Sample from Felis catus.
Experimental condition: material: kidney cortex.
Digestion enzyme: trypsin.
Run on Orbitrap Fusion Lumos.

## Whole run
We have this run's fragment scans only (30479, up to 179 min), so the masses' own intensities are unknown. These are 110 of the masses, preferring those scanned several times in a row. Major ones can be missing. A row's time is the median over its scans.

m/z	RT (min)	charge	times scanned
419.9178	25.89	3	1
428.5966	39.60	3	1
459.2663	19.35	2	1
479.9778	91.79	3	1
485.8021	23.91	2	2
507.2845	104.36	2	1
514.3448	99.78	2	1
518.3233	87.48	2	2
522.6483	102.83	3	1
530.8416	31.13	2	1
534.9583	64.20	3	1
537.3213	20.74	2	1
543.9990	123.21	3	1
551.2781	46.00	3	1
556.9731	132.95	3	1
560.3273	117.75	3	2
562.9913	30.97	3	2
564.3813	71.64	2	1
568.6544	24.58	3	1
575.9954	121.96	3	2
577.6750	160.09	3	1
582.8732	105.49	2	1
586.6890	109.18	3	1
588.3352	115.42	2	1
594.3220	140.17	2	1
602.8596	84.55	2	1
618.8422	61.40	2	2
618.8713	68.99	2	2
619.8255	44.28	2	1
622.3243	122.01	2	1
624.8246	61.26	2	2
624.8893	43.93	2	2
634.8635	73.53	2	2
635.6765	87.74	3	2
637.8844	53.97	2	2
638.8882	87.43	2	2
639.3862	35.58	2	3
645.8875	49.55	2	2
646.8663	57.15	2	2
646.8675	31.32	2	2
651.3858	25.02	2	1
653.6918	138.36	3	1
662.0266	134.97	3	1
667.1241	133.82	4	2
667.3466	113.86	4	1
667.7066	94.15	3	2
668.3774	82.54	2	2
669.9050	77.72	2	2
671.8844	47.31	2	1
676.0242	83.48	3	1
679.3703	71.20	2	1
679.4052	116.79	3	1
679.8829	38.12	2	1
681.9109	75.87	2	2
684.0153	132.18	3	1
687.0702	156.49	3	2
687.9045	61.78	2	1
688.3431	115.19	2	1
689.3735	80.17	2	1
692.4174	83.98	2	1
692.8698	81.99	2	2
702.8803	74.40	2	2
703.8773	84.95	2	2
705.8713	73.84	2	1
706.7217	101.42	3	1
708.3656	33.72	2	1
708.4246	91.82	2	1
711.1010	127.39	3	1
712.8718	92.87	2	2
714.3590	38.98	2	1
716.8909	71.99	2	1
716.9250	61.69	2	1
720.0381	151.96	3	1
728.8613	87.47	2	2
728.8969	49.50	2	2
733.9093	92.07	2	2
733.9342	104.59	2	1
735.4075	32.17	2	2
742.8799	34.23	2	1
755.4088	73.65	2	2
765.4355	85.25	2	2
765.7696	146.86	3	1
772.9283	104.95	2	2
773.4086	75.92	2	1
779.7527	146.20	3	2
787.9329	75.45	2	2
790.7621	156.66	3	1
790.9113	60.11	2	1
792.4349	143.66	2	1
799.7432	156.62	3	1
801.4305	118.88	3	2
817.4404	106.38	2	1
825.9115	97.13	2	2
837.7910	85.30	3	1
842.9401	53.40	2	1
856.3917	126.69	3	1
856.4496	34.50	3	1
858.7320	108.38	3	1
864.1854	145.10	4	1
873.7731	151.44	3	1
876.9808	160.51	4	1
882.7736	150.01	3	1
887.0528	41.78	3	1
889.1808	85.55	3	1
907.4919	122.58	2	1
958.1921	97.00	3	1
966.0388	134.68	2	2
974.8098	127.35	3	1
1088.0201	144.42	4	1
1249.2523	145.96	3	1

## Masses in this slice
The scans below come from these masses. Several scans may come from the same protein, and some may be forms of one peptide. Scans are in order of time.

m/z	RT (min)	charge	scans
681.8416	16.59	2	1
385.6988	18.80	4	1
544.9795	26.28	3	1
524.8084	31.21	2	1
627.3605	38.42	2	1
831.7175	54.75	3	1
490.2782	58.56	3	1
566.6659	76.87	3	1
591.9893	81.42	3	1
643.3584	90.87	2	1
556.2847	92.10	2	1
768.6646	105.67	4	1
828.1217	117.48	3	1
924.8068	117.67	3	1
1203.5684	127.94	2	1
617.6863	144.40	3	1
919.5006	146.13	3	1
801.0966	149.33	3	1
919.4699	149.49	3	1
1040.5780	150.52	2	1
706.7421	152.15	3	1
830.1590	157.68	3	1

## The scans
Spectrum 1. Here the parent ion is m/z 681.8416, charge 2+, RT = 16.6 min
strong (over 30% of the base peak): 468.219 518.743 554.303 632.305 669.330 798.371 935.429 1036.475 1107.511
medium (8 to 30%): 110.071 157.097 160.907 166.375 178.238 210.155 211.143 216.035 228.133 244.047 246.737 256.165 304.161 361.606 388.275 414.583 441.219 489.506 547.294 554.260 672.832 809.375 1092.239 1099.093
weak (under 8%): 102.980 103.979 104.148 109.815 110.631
Matched peaks: 304.161 = y2+ +RE; 441.219 = y3+ +H; 554.303 = y4+ +I; 669.330 = y5+ +D; 798.371 = y6+ +E; 935.429 = y7+ +H; 468.219 = y7++; 1036.475 = y8+ +T; 518.743 = y8++; 1107.511 = y9+ +A; 554.260 = y9++; 632.305 = y11++ +GV; 157.097 = b2+ +VG; 256.165 = b3+ +V; 809.375 = b8+; 547.294 = b6-H2O+; 672.832 = precursor-H2O++; 228.133 = int. GVA; 110.071 = H immonium
First choice: VGVATHEDIHRE, 0.99
From: Protein S100 (S100A8, A0ABI7WQM1)

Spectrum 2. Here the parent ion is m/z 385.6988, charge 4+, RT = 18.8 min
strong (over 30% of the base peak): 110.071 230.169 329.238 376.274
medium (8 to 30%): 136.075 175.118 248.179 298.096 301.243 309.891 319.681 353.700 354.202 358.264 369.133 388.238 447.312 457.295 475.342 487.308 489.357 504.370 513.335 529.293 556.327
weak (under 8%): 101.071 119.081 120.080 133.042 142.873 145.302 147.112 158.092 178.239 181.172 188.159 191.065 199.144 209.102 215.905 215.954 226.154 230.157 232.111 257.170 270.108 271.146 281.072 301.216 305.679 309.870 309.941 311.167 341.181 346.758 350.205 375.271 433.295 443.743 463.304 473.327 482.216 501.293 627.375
Matched peaks: 376.274 = y1+ +K(+229.16); 513.335 = y2+ +H; 257.170 = y2++; 627.375 = y3+ +N; 443.743 = y5++ +C(+57.02)V; 298.096 = b2+ +C(+57.02)H; 369.133 = b3+ +A; 482.216 = b4+ +L; 358.264 = y1-H2O+; 305.679 = y3-NH3++; 133.042 = a1+; 110.071 = H immonium; 230.169 = intact tag
First choice: C(+57.02)HALATC(+57.02)VNHK(+229.16), 0.99
From: Uromodulin (UMOD, A0ABI7Z939)

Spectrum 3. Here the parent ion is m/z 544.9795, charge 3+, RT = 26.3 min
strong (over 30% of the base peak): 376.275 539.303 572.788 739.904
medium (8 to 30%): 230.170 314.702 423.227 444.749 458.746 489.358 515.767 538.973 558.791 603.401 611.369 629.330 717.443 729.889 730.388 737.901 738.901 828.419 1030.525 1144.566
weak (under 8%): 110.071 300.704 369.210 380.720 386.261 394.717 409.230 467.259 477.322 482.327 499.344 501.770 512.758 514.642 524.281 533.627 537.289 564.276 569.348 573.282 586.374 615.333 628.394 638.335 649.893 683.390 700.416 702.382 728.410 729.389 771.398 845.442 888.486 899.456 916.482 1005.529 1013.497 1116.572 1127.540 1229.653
Matched peaks: 376.275 = y1+ +K(+229.16); 489.358 = y2+ +I; 603.401 = y3+ +N; 717.443 = y4+ +N; 1005.529 = y7+ +C(+57.02)GA; 628.394 = b3+ +(+229.16)-RLE; 314.702 = b3++; 394.717 = b4++ +C(+57.02); 845.442 = b5+ +G; 423.227 = b5++; 916.482 = b6+ +A; 458.746 = b6++; 1030.525 = b7+ +N; 515.767 = b7++; 1144.566 = b8+ +N; 572.788 = b8++; 629.330 = b9++ +I; 586.374 = y3-NH3+; 700.416 = y4-NH3+; 1116.572 = y8-H2O+; 558.791 = y8-H2O++; 1229.653 = y9-H2O+; 615.333 = y9-H2O++; 482.327 = b2-NH3+; 611.369 = b3-NH3+; 771.398 = b4-NH3+; 828.419 = b5-NH3+; 899.456 = b6-NH3+; 1013.497 = b7-NH3+; 1127.540 = b8-NH3+; 564.276 = b8-NH3++; 888.486 = a6+; 538.973 = precursor-H2O+++; 539.303 = precursor-NH3+++; 230.170 = intact tag
First choice: (+229.16)-RLEC(+57.02)GANNIK(+229.16), 0.99
From: Uromodulin (UMOD, A0ABI7Z939)

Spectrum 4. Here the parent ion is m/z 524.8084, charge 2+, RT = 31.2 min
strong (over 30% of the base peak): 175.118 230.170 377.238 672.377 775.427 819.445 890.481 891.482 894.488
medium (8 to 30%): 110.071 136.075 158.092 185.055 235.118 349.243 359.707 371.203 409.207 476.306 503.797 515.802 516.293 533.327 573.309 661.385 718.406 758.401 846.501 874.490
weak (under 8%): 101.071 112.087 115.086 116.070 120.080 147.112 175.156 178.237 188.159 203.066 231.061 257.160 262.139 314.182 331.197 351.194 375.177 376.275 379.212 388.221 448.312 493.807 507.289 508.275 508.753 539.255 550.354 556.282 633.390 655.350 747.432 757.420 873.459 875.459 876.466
Matched peaks: 175.118 = y1+ +R; 573.309 = y6+; 672.377 = y7+ +V; 377.238 = b1+ +(+229.16)-F; 476.306 = b2+ +V; 533.327 = b3+ +G; 661.385 = b4+ +Q; 718.406 = b5+ +G; 775.427 = b6+ +G; 874.490 = b7+ +V; 158.092 = y1-NH3+; 257.160 = y2-NH3+; 314.182 = y3-NH3+; 371.203 = y4-NH3+; 556.282 = y6-NH3+; 655.350 = y7-NH3+; 757.420 = b6-H2O+; 758.401 = b6-NH3+; 349.243 = a1+; 448.312 = a2+; 633.390 = a4+; 747.432 = a6+; 846.501 = a7+; 515.802 = precursor-H2O++; 101.071 = Q immonium; 112.087 = R-NH3 immonium; 120.080 = F immonium; 230.170 = intact tag
First choice: (+229.16)-FVGQGGVR, 0.99
From: Uromodulin (UMOD, A0ABI7Z939)

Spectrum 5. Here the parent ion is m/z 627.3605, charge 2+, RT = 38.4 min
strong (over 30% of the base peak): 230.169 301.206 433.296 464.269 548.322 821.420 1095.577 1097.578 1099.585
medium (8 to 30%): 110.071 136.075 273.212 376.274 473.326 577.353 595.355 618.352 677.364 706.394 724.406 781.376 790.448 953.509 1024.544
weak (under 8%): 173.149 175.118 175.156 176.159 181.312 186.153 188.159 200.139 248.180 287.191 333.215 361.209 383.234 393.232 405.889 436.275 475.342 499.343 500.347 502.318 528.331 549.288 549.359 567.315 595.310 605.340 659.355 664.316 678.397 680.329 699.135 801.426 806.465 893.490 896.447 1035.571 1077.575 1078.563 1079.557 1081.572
Matched peaks: 376.274 = y1+ +K(+229.16); 433.296 = y2+ +G; 548.322 = y3+ +N(+0.98); 677.364 = y4+ +E; 790.448 = y5+ +I; 953.509 = y6+ +Y; 301.206 = b1+ +(+229.16)-A; 464.269 = b2+ +Y; 577.353 = b3+ +I; 706.394 = b4+ +E; 821.420 = b5+ +N(+0.98); 659.355 = y4-H2O+; 273.212 = a1+; 436.275 = a2+; 549.359 = a3+; 678.397 = a4+; 618.352 = precursor-H2O++; 136.075 = Y immonium; 230.169 = intact tag
First choice: (+229.16)-AYIEN(+0.98)GK(+229.16), 0.99
From: Xaa-Arg dipeptidase (PM20D2, A0ABI7XM68)

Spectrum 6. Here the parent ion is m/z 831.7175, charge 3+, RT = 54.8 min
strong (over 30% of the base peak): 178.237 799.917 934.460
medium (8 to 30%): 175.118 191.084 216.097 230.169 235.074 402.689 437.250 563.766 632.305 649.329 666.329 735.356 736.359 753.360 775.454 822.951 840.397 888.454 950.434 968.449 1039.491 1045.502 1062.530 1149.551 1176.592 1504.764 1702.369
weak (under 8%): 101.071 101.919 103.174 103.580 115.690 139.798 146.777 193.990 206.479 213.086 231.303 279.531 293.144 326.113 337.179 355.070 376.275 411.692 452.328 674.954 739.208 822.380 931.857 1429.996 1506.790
Matched peaks: 175.118 = y1+ +R; 437.250 = y3+ +VY; 649.329 = y5+ +PD; 736.359 = y6+ +S; 934.460 = y8+ +PT; 1149.551 = y10+ +SQ; 666.329 = b4+; 753.360 = b5+ +S; 840.397 = b6+ +S; 968.449 = b7+ +Q; 1039.491 = b8+ +A; 632.305 = y5-NH3+; 1045.502 = y9-NH3+; 735.356 = b5-H2O+; 822.380 = b6-H2O+; 950.434 = b7-H2O+; 213.086 = int. PD; 216.097 = int. SQ; 235.074 = int. SM(+15.99); 101.071 = Q immonium; 230.169 = intact tag
First choice: (+229.16)-DSFSSSQASM(+15.99)ASQPTSPDVYR, 0.99
From: PID domain-containing protein (DAB2, A0ABI8A4X8)

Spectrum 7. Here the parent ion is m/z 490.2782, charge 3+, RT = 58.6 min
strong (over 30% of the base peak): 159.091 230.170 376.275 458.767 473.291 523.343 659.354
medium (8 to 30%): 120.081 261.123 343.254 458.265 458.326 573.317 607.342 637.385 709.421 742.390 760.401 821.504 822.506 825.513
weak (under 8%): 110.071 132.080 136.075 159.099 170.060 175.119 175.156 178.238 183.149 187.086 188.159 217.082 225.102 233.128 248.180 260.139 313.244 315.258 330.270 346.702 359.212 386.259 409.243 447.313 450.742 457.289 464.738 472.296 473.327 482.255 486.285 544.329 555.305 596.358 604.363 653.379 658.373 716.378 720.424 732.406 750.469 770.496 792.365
Matched peaks: 376.275 = y1+ +K(+229.16); 523.343 = y2+ +F; 709.421 = y3+ +W; 473.291 = b2+ +K(+229.16)D; 544.329 = b3+ +A; 659.354 = b4+ +D; 760.401 = b5+ +T; 346.702 = y3-NH3++; 742.390 = b5-H2O+; 464.738 = b6-H2O++; 330.270 = a1+; 732.406 = a5+; 217.082 = int. DT; 120.081 = F immonium; 159.091 = W immonium; 230.170 = intact tag
First choice: K(+229.16)DADTWFK(+229.16), 0.90
From: Protein S100 (S100A8, A0ABI7WQM1)

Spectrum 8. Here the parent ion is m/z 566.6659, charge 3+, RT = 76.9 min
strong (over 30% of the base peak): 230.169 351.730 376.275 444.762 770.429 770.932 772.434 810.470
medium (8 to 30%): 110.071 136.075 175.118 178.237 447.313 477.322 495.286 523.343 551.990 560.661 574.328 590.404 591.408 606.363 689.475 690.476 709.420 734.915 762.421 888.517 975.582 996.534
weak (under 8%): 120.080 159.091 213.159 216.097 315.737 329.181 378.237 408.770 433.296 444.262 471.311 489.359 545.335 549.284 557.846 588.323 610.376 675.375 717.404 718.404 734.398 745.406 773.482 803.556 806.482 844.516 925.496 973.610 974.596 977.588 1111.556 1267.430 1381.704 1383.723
Relative to scan 7, this peptide measures about 229.16 Da heavier. The peaks in common include that scan's y1+, y2+ and y3+. Moved by the same mass: that scan's b4+ to 888.517.
Matched peaks: 376.275 = y1+ +K(+229.16); 523.343 = y2+ +F; 709.420 = y3+ +W; 810.470 = y4+ +T; 925.496 = y5+ +D; 996.534 = y6+ +A; 1111.556 = y7+ +D; 351.730 = b2++ +(+229.16)-K(+229.16)D; 888.517 = b4+ +AD; 444.762 = b4++; 495.286 = b5++ +T; 588.323 = b6++ +W; 560.661 = precursor-H2O+++; 120.080 = F immonium; 159.091 = W immonium; 230.169 = intact tag
First choice: (+229.16)-K(+229.16)DADTWFK(+229.16), 0.99
From: Protein S100 (S100A8, A0ABI7WQM1)

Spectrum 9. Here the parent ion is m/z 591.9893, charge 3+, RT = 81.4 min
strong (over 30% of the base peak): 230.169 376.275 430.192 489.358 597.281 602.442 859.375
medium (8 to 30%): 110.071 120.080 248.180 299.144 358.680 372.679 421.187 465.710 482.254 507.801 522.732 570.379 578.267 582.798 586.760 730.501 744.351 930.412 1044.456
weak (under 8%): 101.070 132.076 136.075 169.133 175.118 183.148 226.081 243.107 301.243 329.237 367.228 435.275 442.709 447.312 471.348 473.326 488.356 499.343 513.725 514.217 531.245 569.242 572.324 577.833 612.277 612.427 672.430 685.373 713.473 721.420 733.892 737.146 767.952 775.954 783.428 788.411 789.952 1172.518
Matched peaks: 376.275 = y1+ +K(+229.16); 489.358 = y2+ +L; 602.442 = y3+ +L; 730.501 = y4+ +Q; 367.228 = b1+ +(+229.16)-H; 482.254 = b2+ +D; 597.281 = b3+ +D; 299.144 = b3++; 744.351 = b4+ +F; 372.679 = b4++; 859.375 = b5+ +D; 430.192 = b5++; 930.412 = b6+ +A; 465.710 = b6++; 1044.456 = b7+ +N; 522.732 = b7++; 1172.518 = b8+ +Q; 586.760 = b8++; 471.348 = y2-H2O+; 713.473 = y4-NH3+; 421.187 = b5-H2O++; 513.725 = b7-H2O++; 514.217 = b7-NH3++; 243.107 = int. NQ; 101.070 = Q immonium; 110.071 = H immonium; 120.080 = F immonium; 230.169 = intact tag
First choice: (+229.16)-HDDFDANQLLK(+229.16), 0.99
From: PID domain-containing protein (DAB2, A0ABI8A4X8)

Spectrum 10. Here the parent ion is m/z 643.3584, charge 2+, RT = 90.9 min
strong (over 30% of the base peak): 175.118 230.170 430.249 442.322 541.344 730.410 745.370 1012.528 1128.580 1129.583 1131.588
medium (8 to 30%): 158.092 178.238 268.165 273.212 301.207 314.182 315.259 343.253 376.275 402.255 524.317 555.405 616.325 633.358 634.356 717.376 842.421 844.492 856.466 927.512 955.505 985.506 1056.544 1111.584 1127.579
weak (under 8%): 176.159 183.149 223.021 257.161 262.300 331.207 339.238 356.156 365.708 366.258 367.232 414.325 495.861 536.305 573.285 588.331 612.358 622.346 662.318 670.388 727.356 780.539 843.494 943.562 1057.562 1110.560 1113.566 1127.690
Matched peaks: 175.118 = y1+ +R; 331.207 = y3+ +GV; 541.344 = y5+ +PL; 670.388 = y6+ +E; 856.466 = y7+ +W; 985.506 = y8+ +E; 301.207 = b1+ +(+229.16)-A; 430.249 = b2+ +E; 616.325 = b3+ +W; 745.370 = b4+ +E; 842.421 = b5+ +P; 955.505 = b6+ +L; 1012.528 = b7+ +G; 158.092 = y1-NH3+; 257.161 = y2-NH3+; 314.182 = y3-NH3+; 524.317 = y5-NH3+; 727.356 = b4-H2O+; 273.212 = a1+; 402.255 = a2+; 588.331 = a3+; 717.376 = a4+; 927.512 = a6+; 634.356 = precursor-H2O++; 268.165 = int. PLG; 367.232 = int. PLGV; 230.170 = intact tag
First choice: (+229.16)-AEWEPLGVR, 0.99
From: Xaa-Arg dipeptidase (PM20D2, A0ABI7XM68)
Likely also present: (+229.16)-IVLPPC(+57.02)K(+229.16) [z=2] - 376.275 = y1+; 442.322 = b2+; 536.305 = y2+; 555.405 = b3+; 633.358 = y3+; 730.410 = y4+; 843.494 = y5+

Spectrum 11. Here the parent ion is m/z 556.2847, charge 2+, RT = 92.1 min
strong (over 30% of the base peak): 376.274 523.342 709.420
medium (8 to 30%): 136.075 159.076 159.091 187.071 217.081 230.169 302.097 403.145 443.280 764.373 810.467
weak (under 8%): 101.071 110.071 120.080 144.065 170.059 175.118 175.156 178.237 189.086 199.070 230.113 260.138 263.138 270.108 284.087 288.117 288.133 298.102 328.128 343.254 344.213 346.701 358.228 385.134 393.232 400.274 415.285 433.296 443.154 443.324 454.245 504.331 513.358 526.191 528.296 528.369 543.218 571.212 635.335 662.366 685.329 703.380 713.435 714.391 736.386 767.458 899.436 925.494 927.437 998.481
Compared with scan 7, the neutral mass is about 357.26 Da lighter. Shared peaks include that scan's y1+, y2+ and y3+. Shifted by that mass: that scan's b3+ to 187.071 (b2+ here), b4+ to 302.097 (b3+ here), b5+ to 403.145 (b4+ here).
Matched peaks: 376.274 = y1+ +K(+229.16); 523.342 = y2+ +F; 709.420 = y3+ +W; 810.467 = y4+ +T; 925.494 = y5+ +D; 187.071 = b2+ +DA; 302.097 = b3+ +D; 403.145 = b4+ +T; 454.245 = y5-H2O++; 284.087 = b3-H2O+; 385.134 = b4-H2O+; 571.212 = b5-H2O+; 159.076 = a2+; 189.086 = int. DT-CO; 199.070 = int. DT-H2O; 217.081 = int. DT; 260.138 = int. TW-CO; 270.108 = int. ADT-H2O; 288.117 = int. ADT; 288.133 = int. TW; 120.080 = F immonium; 159.091 = W immonium; 230.169 = intact tag
First choice: DADTWFK(+229.16), 0.98
From: Protein S100 (S100A8, A0ABI7WQM1)

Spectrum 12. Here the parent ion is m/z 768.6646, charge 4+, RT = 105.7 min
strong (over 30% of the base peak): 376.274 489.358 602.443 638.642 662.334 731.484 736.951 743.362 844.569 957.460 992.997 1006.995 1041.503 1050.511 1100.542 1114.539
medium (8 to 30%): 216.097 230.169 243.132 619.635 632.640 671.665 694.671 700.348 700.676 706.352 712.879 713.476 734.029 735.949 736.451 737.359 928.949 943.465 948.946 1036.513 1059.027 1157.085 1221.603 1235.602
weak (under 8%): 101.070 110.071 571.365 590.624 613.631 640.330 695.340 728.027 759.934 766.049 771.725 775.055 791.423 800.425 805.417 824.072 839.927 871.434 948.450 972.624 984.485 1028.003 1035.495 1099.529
Matched peaks: 376.274 = y1+ +K(+229.16); 489.358 = y2+ +L; 602.443 = y3+ +L; 731.484 = y4+ +E; 844.569 = y5+ +L; 972.624 = y6+ +Q; 800.425 = b5+; 712.879 = b10++; 805.417 = b13++ +GGA; 590.624 = b14+++ +C(+57.02); 928.949 = b15++ +S; 619.635 = b15+++; 957.460 = b16++ +G; 638.642 = b16+++; 1006.995 = b17++ +V; 671.665 = b17+++; 1050.511 = b18++ +S; 700.676 = b18+++; 1114.539 = b19++ +Q; 743.362 = b19+++; 1235.602 = b21++ +LE; 824.072 = b21+++; 713.476 = y4-H2O+; 948.450 = b16-H2O++; 948.946 = b16-NH3++; 1041.503 = b18-H2O++; 216.097 = int. SQ; 243.132 = int. LE; 101.070 = Q immonium; 230.169 = intact tag
First choice: (+229.16)-MRPGEERPLEGGAC(+57.02)SGVSQLELLK(+229.16), 0.99
From: Xaa-Arg dipeptidase (PM20D2, A0ABI7XM68)

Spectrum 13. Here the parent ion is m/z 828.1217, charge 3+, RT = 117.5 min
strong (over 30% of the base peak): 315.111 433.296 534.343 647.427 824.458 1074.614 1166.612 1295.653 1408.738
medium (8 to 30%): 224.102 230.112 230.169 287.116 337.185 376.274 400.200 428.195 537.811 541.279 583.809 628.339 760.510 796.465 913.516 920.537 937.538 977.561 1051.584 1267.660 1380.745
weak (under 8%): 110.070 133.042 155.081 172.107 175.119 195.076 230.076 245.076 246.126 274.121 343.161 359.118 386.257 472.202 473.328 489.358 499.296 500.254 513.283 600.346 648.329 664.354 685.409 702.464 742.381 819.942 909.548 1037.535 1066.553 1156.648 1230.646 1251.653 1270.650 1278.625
Matched peaks: 376.274 = y1+ +K(+229.16); 433.296 = y2+ +G; 534.343 = y3+ +T; 647.427 = y4+ +I; 760.510 = y5+ +I; 920.537 = y6+ +C(+57.02); 977.561 = y7+ +G; 1074.614 = y8+ +P; 537.811 = y8++; 230.112 = b2+ +TQ; 499.296 = b4+ +LR; 628.339 = b5+ +E; 824.458 = b7+ +PV; 937.538 = b8+ +L; 1051.584 = b9+ +N; 1166.612 = b10+ +D; 583.809 = b10++; 1295.653 = b11+ +E; 648.329 = b11++; 1408.738 = b12+ +L; 1278.625 = b11-NH3+; 600.346 = a5+; 796.465 = a7+; 909.548 = a8+; 1267.660 = a11+; 1380.745 = a12+; 155.081 = int. PG; 230.076 = int. ND; 245.076 = int. DE; 246.126 = int. C(+57.02)I-CO; 274.121 = int. C(+57.02)I; 315.111 = int. PGC(+57.02); 343.161 = int. LND; 359.118 = int. NDE; 428.195 = int. LPGC(+57.02); 472.202 = int. LNDE; 541.279 = int. PGC(+57.02)II; 133.042 = C(cam) immonium; 230.169 = intact tag
First choice: TQLREPVLNDELPGC(+57.02)IITGK(+229.16), 0.99
From: Dimethylaniline monooxygenase [N-oxide-forming] (FMO1, A0ABI7WAA9)

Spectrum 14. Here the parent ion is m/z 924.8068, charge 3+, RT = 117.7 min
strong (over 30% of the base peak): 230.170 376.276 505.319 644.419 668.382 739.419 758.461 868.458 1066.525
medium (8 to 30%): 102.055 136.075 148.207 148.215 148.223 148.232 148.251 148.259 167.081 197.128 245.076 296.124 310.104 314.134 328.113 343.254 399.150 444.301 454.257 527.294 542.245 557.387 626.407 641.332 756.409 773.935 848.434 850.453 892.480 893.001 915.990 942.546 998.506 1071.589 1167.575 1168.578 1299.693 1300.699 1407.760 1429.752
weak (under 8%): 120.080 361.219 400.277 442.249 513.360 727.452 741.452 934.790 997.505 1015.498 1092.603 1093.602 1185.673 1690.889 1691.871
Matched peaks: 376.276 = y1+ +K(+229.16); 505.319 = y2+ +E; 668.382 = y3+ +Y; 739.419 = y4+ +A; 868.458 = y5+ +E; 997.505 = y6+ +E; 343.254 = b1+ +(+229.16)-I; 444.301 = b2+ +T; 557.387 = b3+ +L; 644.419 = b4+ +S; 758.461 = b5+ +N; 942.546 = b7+ +PS; 1071.589 = b8+ +E; 1299.693 = b10+ +LD; 850.453 = y5-H2O+; 1066.525 = y7-H2O+; 1167.575 = y8-CH4SO+; 626.407 = b4-H2O+; 245.076 = int. DE; 296.124 = int. PSE-H2O; 314.134 = int. PSE; 542.245 = int. PSELD; 102.055 = E immonium; 136.075 = Y immonium; 230.170 = intact tag; 998.506 = y6+ iso1; 1300.699 = b10+ iso1
First choice: (+229.16)-ITLSNPSELDELM(+15.99)SEEAYEK(+229.16), 0.90
From: Glycine cleavage system H protein (GCSH, A0ABI7WT39)

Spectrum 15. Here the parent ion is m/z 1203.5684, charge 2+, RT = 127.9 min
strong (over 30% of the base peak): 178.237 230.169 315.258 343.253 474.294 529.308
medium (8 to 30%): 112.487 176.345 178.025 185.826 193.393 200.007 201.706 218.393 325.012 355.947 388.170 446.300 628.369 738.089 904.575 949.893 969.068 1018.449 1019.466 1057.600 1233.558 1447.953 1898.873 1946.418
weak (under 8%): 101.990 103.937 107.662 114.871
Matched peaks: 529.308 = y5+; 343.253 = b1+ +(+229.16)-L; 474.294 = b2+ +M; 628.369 = b4+ +PG; 315.258 = a1+; 446.300 = a2+; 230.169 = intact tag
First choice: (+229.16)-LMPGLGC(+57.02)TDVDEC(+57.02)AEPGLSR, 0.90
From: Uromodulin (UMOD, A0ABI7Z939)

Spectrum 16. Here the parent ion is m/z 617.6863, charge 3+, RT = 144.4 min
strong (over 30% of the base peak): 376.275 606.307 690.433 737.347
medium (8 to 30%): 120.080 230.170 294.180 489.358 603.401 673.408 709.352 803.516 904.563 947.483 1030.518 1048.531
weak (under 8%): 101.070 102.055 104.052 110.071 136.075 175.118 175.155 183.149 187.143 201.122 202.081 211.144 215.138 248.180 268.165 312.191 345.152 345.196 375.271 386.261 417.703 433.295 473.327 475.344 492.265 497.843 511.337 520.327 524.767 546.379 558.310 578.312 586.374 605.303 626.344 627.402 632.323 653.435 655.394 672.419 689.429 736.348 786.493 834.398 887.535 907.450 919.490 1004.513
Matched peaks: 376.275 = y1+ +K(+229.16); 489.358 = y2+ +L; 603.401 = y3+ +N; 690.433 = y4+ +S; 803.516 = y5+ +I; 904.563 = y6+ +T; 345.196 = b1+ +(+229.16)-D; 492.265 = b2+ +F; 606.307 = b3+ +N; 737.347 = b4+ +M; 834.398 = b5+ +P; 947.483 = b6+ +L; 1048.531 = b7+ +T; 586.374 = y3-NH3+; 672.419 = y4-H2O+; 673.408 = y4-NH3+; 786.493 = y5-NH3+; 887.535 = y6-NH3+; 1030.518 = b7-H2O+; 578.312 = a3+; 709.352 = a4+; 919.490 = a6+; 183.149 = int. PL-CO; 187.143 = int. LT-CO; 201.122 = int. IS; 202.081 = int. SN; 211.144 = int. PL; 215.138 = int. LT; 294.180 = int. PLT-H2O; 312.191 = int. PLT; 104.052 = M immonium; 120.080 = F immonium; 230.170 = intact tag
First choice: (+229.16)-DFNMPLTISNLK(+229.16), 0.99
From: PDZ and LIM domain 5 (PDLIM5, A0ABI7XXG6)

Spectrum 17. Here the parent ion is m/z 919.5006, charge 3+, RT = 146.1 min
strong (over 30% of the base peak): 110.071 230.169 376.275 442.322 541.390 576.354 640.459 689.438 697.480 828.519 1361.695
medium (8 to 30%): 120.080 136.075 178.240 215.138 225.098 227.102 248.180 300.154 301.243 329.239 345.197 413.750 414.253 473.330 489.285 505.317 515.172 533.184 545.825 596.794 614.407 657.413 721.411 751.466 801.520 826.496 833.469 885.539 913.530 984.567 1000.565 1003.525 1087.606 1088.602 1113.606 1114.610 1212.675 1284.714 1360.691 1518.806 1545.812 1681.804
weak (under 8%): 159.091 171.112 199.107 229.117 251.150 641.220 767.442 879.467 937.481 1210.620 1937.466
Matched peaks: 376.275 = y1+ +K(+229.16); 505.317 = y2+ +E; 576.354 = y3+ +A; 689.438 = y4+ +L; 826.496 = y5+ +H; 413.750 = y5++; 913.530 = y6+ +S; 984.567 = y7+ +A; 1113.606 = y8+ +E; 1212.675 = y9+ +V; 329.239 = b1+ +(+229.16)-V; 442.322 = b2+ +L; 541.390 = b3+ +V; 640.459 = b4+ +V; 697.480 = b5+ +G; 828.519 = b6+ +M; 885.539 = b7+ +G; 1000.565 = b8+ +N(+0.98); 1087.606 = b9+ +S; 1360.691 = b12+ +GTD; 301.243 = a1+; 171.112 = int. AV; 225.098 = int. SH; 229.117 = int. DI; 251.150 = int. HL; 300.154 = int. DIA; 110.071 = H immonium; 230.169 = intact tag; 1088.602 = b9+ iso1; 1114.610 = y8+ iso1; 1361.695 = b12+ iso1
First choice: (+229.16)-VLVVGMGN(+0.98)SGTDIAVEASHLAEK(+229.16), 0.98
From: Dimethylaniline monooxygenase [N-oxide-forming] (FMO1, A0ABI7WAA9)

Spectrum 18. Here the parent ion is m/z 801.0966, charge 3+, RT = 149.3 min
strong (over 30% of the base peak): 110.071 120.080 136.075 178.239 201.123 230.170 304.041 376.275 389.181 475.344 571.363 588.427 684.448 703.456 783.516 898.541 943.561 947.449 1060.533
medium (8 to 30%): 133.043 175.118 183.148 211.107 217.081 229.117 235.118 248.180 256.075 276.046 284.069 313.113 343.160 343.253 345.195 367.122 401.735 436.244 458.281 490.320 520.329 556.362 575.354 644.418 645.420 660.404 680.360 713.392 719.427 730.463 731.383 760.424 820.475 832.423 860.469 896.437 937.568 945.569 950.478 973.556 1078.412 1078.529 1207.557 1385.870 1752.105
Matched peaks: 175.118 = y1+ +R; 731.383 = y6+; 832.423 = y7+ +T; 947.449 = y8+ +D; 1060.533 = y9+ +I; 345.195 = b1+ +(+229.16)-D; 458.281 = b2+ +I; 571.363 = b3+ +L; 684.448 = b4+ +L; 783.516 = b5+ +V; 898.541 = b6+ +D; 343.160 = int. DLN; 230.170 = intact tag
First choice: (+229.16)-DILLVDLNSEIDTNQNSLR, 0.99
From: PID domain-containing protein (DAB2, A0ABI8A4X8)

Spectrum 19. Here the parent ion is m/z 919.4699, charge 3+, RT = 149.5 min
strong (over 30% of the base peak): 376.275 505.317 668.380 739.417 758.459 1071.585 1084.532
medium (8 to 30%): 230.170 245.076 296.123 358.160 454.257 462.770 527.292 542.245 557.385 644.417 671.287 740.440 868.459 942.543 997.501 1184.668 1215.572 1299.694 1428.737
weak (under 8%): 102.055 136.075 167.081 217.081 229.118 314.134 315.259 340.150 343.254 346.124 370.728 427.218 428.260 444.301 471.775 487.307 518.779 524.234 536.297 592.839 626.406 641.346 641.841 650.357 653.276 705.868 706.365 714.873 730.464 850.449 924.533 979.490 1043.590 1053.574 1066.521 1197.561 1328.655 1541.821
Relative to scan 14, the neutral mass is about 16.01 Da lighter. The peaks in common include that scan's b8+, b10+, y1+, y2+, y3+, y4+, y5+ and y6+.
Matched peaks: 376.275 = y1+ +K(+229.16); 505.317 = y2+ +E; 668.380 = y3+ +Y; 739.417 = y4+ +A; 868.459 = y5+ +E; 997.501 = y6+ +E; 1084.532 = y7+ +S; 1215.572 = y8+ +M; 1328.655 = y9+ +L; 343.254 = b1+ +(+229.16)-I; 444.301 = b2+ +T; 557.385 = b3+ +L; 644.417 = b4+ +S; 758.459 = b5+ +N; 942.543 = b7+ +PS; 1071.585 = b8+ +E; 1184.668 = b9+ +L; 1299.694 = b10+ +D; 1428.737 = b11+ +E; 1541.821 = b12+ +L; 487.307 = y2-H2O+; 850.449 = y5-H2O+; 979.490 = y6-H2O+; 1066.521 = y7-H2O+; 1197.561 = y8-H2O+; 626.406 = b4-H2O+; 924.533 = b7-H2O+; 1053.574 = b8-H2O+; 315.259 = a1+; 730.464 = a5+; 1043.590 = a8+; 217.081 = int. SE; 229.118 = int. LD; 245.076 = int. DE; 296.123 = int. PSE-H2O; 314.134 = int. PSE; 340.150 = int. ELD-H2O; 346.124 = int. SEE; 358.160 = int. ELD; 427.218 = int. PSEL; 542.245 = int. PSELD; 671.287 = int. PSELDE; 102.055 = E immonium; 136.075 = Y immonium; 230.170 = intact tag
First choice: (+229.16)-ITLSNPSELDELMSEEAYEK(+229.16), 0.99
From: Glycine cleavage system H protein (GCSH, A0ABI7WT39)

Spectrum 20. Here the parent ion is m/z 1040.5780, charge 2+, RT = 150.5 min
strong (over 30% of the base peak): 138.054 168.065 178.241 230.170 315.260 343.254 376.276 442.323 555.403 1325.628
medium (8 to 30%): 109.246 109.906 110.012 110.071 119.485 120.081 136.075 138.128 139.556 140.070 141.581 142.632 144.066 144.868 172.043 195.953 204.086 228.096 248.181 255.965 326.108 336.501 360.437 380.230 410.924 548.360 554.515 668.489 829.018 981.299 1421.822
Matched peaks: 1325.628 = y11+; 343.254 = b1+ +(+229.16)-I; 442.323 = b2+ +V; 555.403 = b3+ +L; 668.489 = b4+ +I; 315.260 = a1+; 230.170 = intact tag
First choice: (+229.16)-IVLISPPPLC(+57.02)EAAWER, 0.90
From: Isoamyl acetate-hydrolyzing esterase 1 homolog (IAH1, A0ABI7VQU5)

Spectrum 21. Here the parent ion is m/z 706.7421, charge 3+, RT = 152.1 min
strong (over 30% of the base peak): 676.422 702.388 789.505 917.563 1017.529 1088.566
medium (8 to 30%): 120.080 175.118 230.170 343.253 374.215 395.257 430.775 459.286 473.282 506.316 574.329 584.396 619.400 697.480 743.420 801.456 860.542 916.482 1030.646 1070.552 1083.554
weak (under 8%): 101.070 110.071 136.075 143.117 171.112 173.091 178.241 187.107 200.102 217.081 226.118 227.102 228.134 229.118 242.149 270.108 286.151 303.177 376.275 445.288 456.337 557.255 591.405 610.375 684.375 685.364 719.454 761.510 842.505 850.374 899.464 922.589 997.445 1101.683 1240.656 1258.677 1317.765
Matched peaks: 175.118 = y1+ +R; 303.177 = y2+ +Q; 374.215 = y3+ +A; 473.282 = y4+ +V; 574.329 = y5+ +T; 702.388 = y6+ +Q; 801.456 = y7+ +V; 916.482 = y8+ +D; 1017.529 = y9+ +T; 1088.566 = y10+ +A; 1258.677 = y12+ +GL; 343.253 = b1+ +(+229.16)-L; 506.316 = b2+ +Y; 619.400 = b3+ +I; 676.422 = b4+ +G; 789.505 = b5+ +L; 860.542 = b6+ +A; 917.563 = b7+ +G; 1030.646 = b8+ +L; 1101.683 = b9+ +A; 1317.765 = b11+ +TD; 286.151 = y2-NH3+; 684.375 = y6-H2O+; 685.364 = y6-NH3+; 899.464 = y8-NH3+; 1070.552 = y10-H2O+; 1240.656 = y12-H2O+; 591.405 = a3+; 761.510 = a5+; 143.117 = int. IG-CO; 171.112 = int. IG; 173.091 = int. AT; 200.102 = int. AQ; 217.081 = int. TD; 228.134 = int. VQ; 242.149 = int. GLA; 101.070 = Q immonium; 136.075 = Y immonium; 230.170 = intact tag
First choice: (+229.16)-LYIGLAGLATDVQTVAQR, 0.99
From: Proteasome subunit beta (PSMB3, A0ABI7YQX7)

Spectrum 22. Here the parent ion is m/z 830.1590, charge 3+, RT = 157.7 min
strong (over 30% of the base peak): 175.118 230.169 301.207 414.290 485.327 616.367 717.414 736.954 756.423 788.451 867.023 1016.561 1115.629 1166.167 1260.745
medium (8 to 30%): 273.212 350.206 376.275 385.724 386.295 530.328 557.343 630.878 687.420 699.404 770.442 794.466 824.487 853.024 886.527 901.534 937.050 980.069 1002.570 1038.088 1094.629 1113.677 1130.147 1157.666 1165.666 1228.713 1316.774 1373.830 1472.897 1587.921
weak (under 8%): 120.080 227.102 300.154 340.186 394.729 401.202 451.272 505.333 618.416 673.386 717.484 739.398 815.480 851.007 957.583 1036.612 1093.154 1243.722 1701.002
Matched peaks: 175.118 = y1+ +R; 530.328 = y4+ +LLE; 756.423 = y6+ +PE; 1113.677 = y7+ +K(+229.16); 557.343 = y7++; 1260.745 = y8+ +F; 630.878 = y8++; 1373.830 = y9+ +I; 687.420 = y9++; 1472.897 = y10+ +V; 736.954 = y10++; 1587.921 = y11+ +D; 794.466 = y11++; 1701.002 = y12+ +L; 851.007 = y12++; 886.527 = y13++ +A; 937.050 = y14++ +T; 1002.570 = y15++ +M; 1038.088 = y16++ +A; 1094.629 = y17++ +L; 301.207 = b1+ +(+229.16)-A; 414.290 = b2+ +L; 485.327 = b3+ +A; 616.367 = b4+ +M; 717.414 = b5+ +T; 788.451 = b6+ +A; 901.534 = b7+ +L; 1016.561 = b8+ +D; 1115.629 = b9+ +V; 1228.713 = b10+ +I; 867.023 = b12++ +FK(+229.16); 980.069 = b14++ +PE; 1036.612 = b15++ +L; 1093.154 = b16++ +L; 1157.666 = b17++ +E; 739.398 = y6-NH3+; 1243.722 = y8-NH3+; 699.404 = b5-H2O+; 770.442 = b6-H2O+; 273.212 = a1+; 386.295 = a2+; 824.487 = precursor-NH3+++; 227.102 = int. PE; 300.154 = int. ALD; 340.186 = int. PEL; 401.202 = int. TALD; 505.333 = int. FK(+229.16); 618.416 = int. IFK(+229.16); 717.484 = int. VIFK(+229.16); 120.080 = F immonium; 230.169 = intact tag
First choice: (+229.16)-ALAMTALDVIFK(+229.16)PELLER, 0.99
From: Xaa-Arg dipeptidase (PM20D2, A0ABI7XM68)

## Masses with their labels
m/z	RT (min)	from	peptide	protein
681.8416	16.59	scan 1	VGVATHEDIHRE	S100A8
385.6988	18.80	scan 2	C(+57.02)HALATC(+57.02)VNHK(+229.16)	UMOD
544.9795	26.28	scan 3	(+229.16)-RLEC(+57.02)GANNIK(+229.16)	UMOD
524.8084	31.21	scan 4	(+229.16)-FVGQGGVR	UMOD
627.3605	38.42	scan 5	(+229.16)-AYIEN(+0.98)GK(+229.16)	PM20D2
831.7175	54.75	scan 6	(+229.16)-DSFSSSQASM(+15.99)ASQPTSPDVYR	DAB2
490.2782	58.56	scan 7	K(+229.16)DADTWFK(+229.16)	S100A8
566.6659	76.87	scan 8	(+229.16)-K(+229.16)DADTWFK(+229.16)	S100A8
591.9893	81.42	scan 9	(+229.16)-HDDFDANQLLK(+229.16)	DAB2
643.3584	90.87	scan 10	(+229.16)-AEWEPLGVR	PM20D2
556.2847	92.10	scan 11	DADTWFK(+229.16)	S100A8
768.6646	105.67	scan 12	(+229.16)-MRPGEERPLEGGAC(+57.02)SGVSQLELLK(+229.16)	PM20D2
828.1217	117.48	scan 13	TQLREPVLNDELPGC(+57.02)IITGK(+229.16)	FMO1
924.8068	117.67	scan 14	(+229.16)-ITLSNPSELDELM(+15.99)SEEAYEK(+229.16)	GCSH
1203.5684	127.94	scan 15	(+229.16)-LMPGLGC(+57.02)TDVDEC(+57.02)AEPGLSR	UMOD
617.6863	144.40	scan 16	(+229.16)-DFNMPLTISNLK(+229.16)	PDLIM5
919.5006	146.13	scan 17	(+229.16)-VLVVGMGN(+0.98)SGTDIAVEASHLAEK(+229.16)	FMO1
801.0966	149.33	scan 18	(+229.16)-DILLVDLNSEIDTNQNSLR	DAB2
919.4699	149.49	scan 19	(+229.16)-ITLSNPSELDELMSEEAYEK(+229.16)	GCSH
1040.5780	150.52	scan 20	(+229.16)-IVLISPPPLC(+57.02)EAAWER	IAH1
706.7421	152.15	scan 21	(+229.16)-LYIGLAGLATDVQTVAQR	PSMB3
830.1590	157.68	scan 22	(+229.16)-ALAMTALDVIFK(+229.16)PELLER	PM20D2

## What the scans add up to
- Scans 1, 7, 8 and 11: 3 peptides of Protein S100 (S100A8, A0ABI7WQM1). These scans cover residues 84-91 and 113-124 of its 124 residues.
- Scans 2, 3, 4 and 15: 4 peptides of Uromodulin (UMOD, A0ABI7Z939). These scans cover residues 102-132, 207-214 and 333-342 of its 642 residues.
- Scans 5, 10, 12 and 22: 4 peptides of Xaa-Arg dipeptidase (PM20D2, A0ABI7XM68). These scans cover residues 1-24, 89-97, 323-329 and 397-414 of its 433 residues.
- Scans 6, 9 and 18: 3 peptides of PID domain-containing protein (DAB2, A0ABI8A4X8). These scans cover residues 233-251, 699-709 and 741-761 of its 769 residues.
- Scans 13 and 17: 2 peptides of Dimethylaniline monooxygenase [N-oxide-forming] (FMO1, A0ABI7WAA9). These scans cover residues 187-209 and 277-296 of its 532 residues.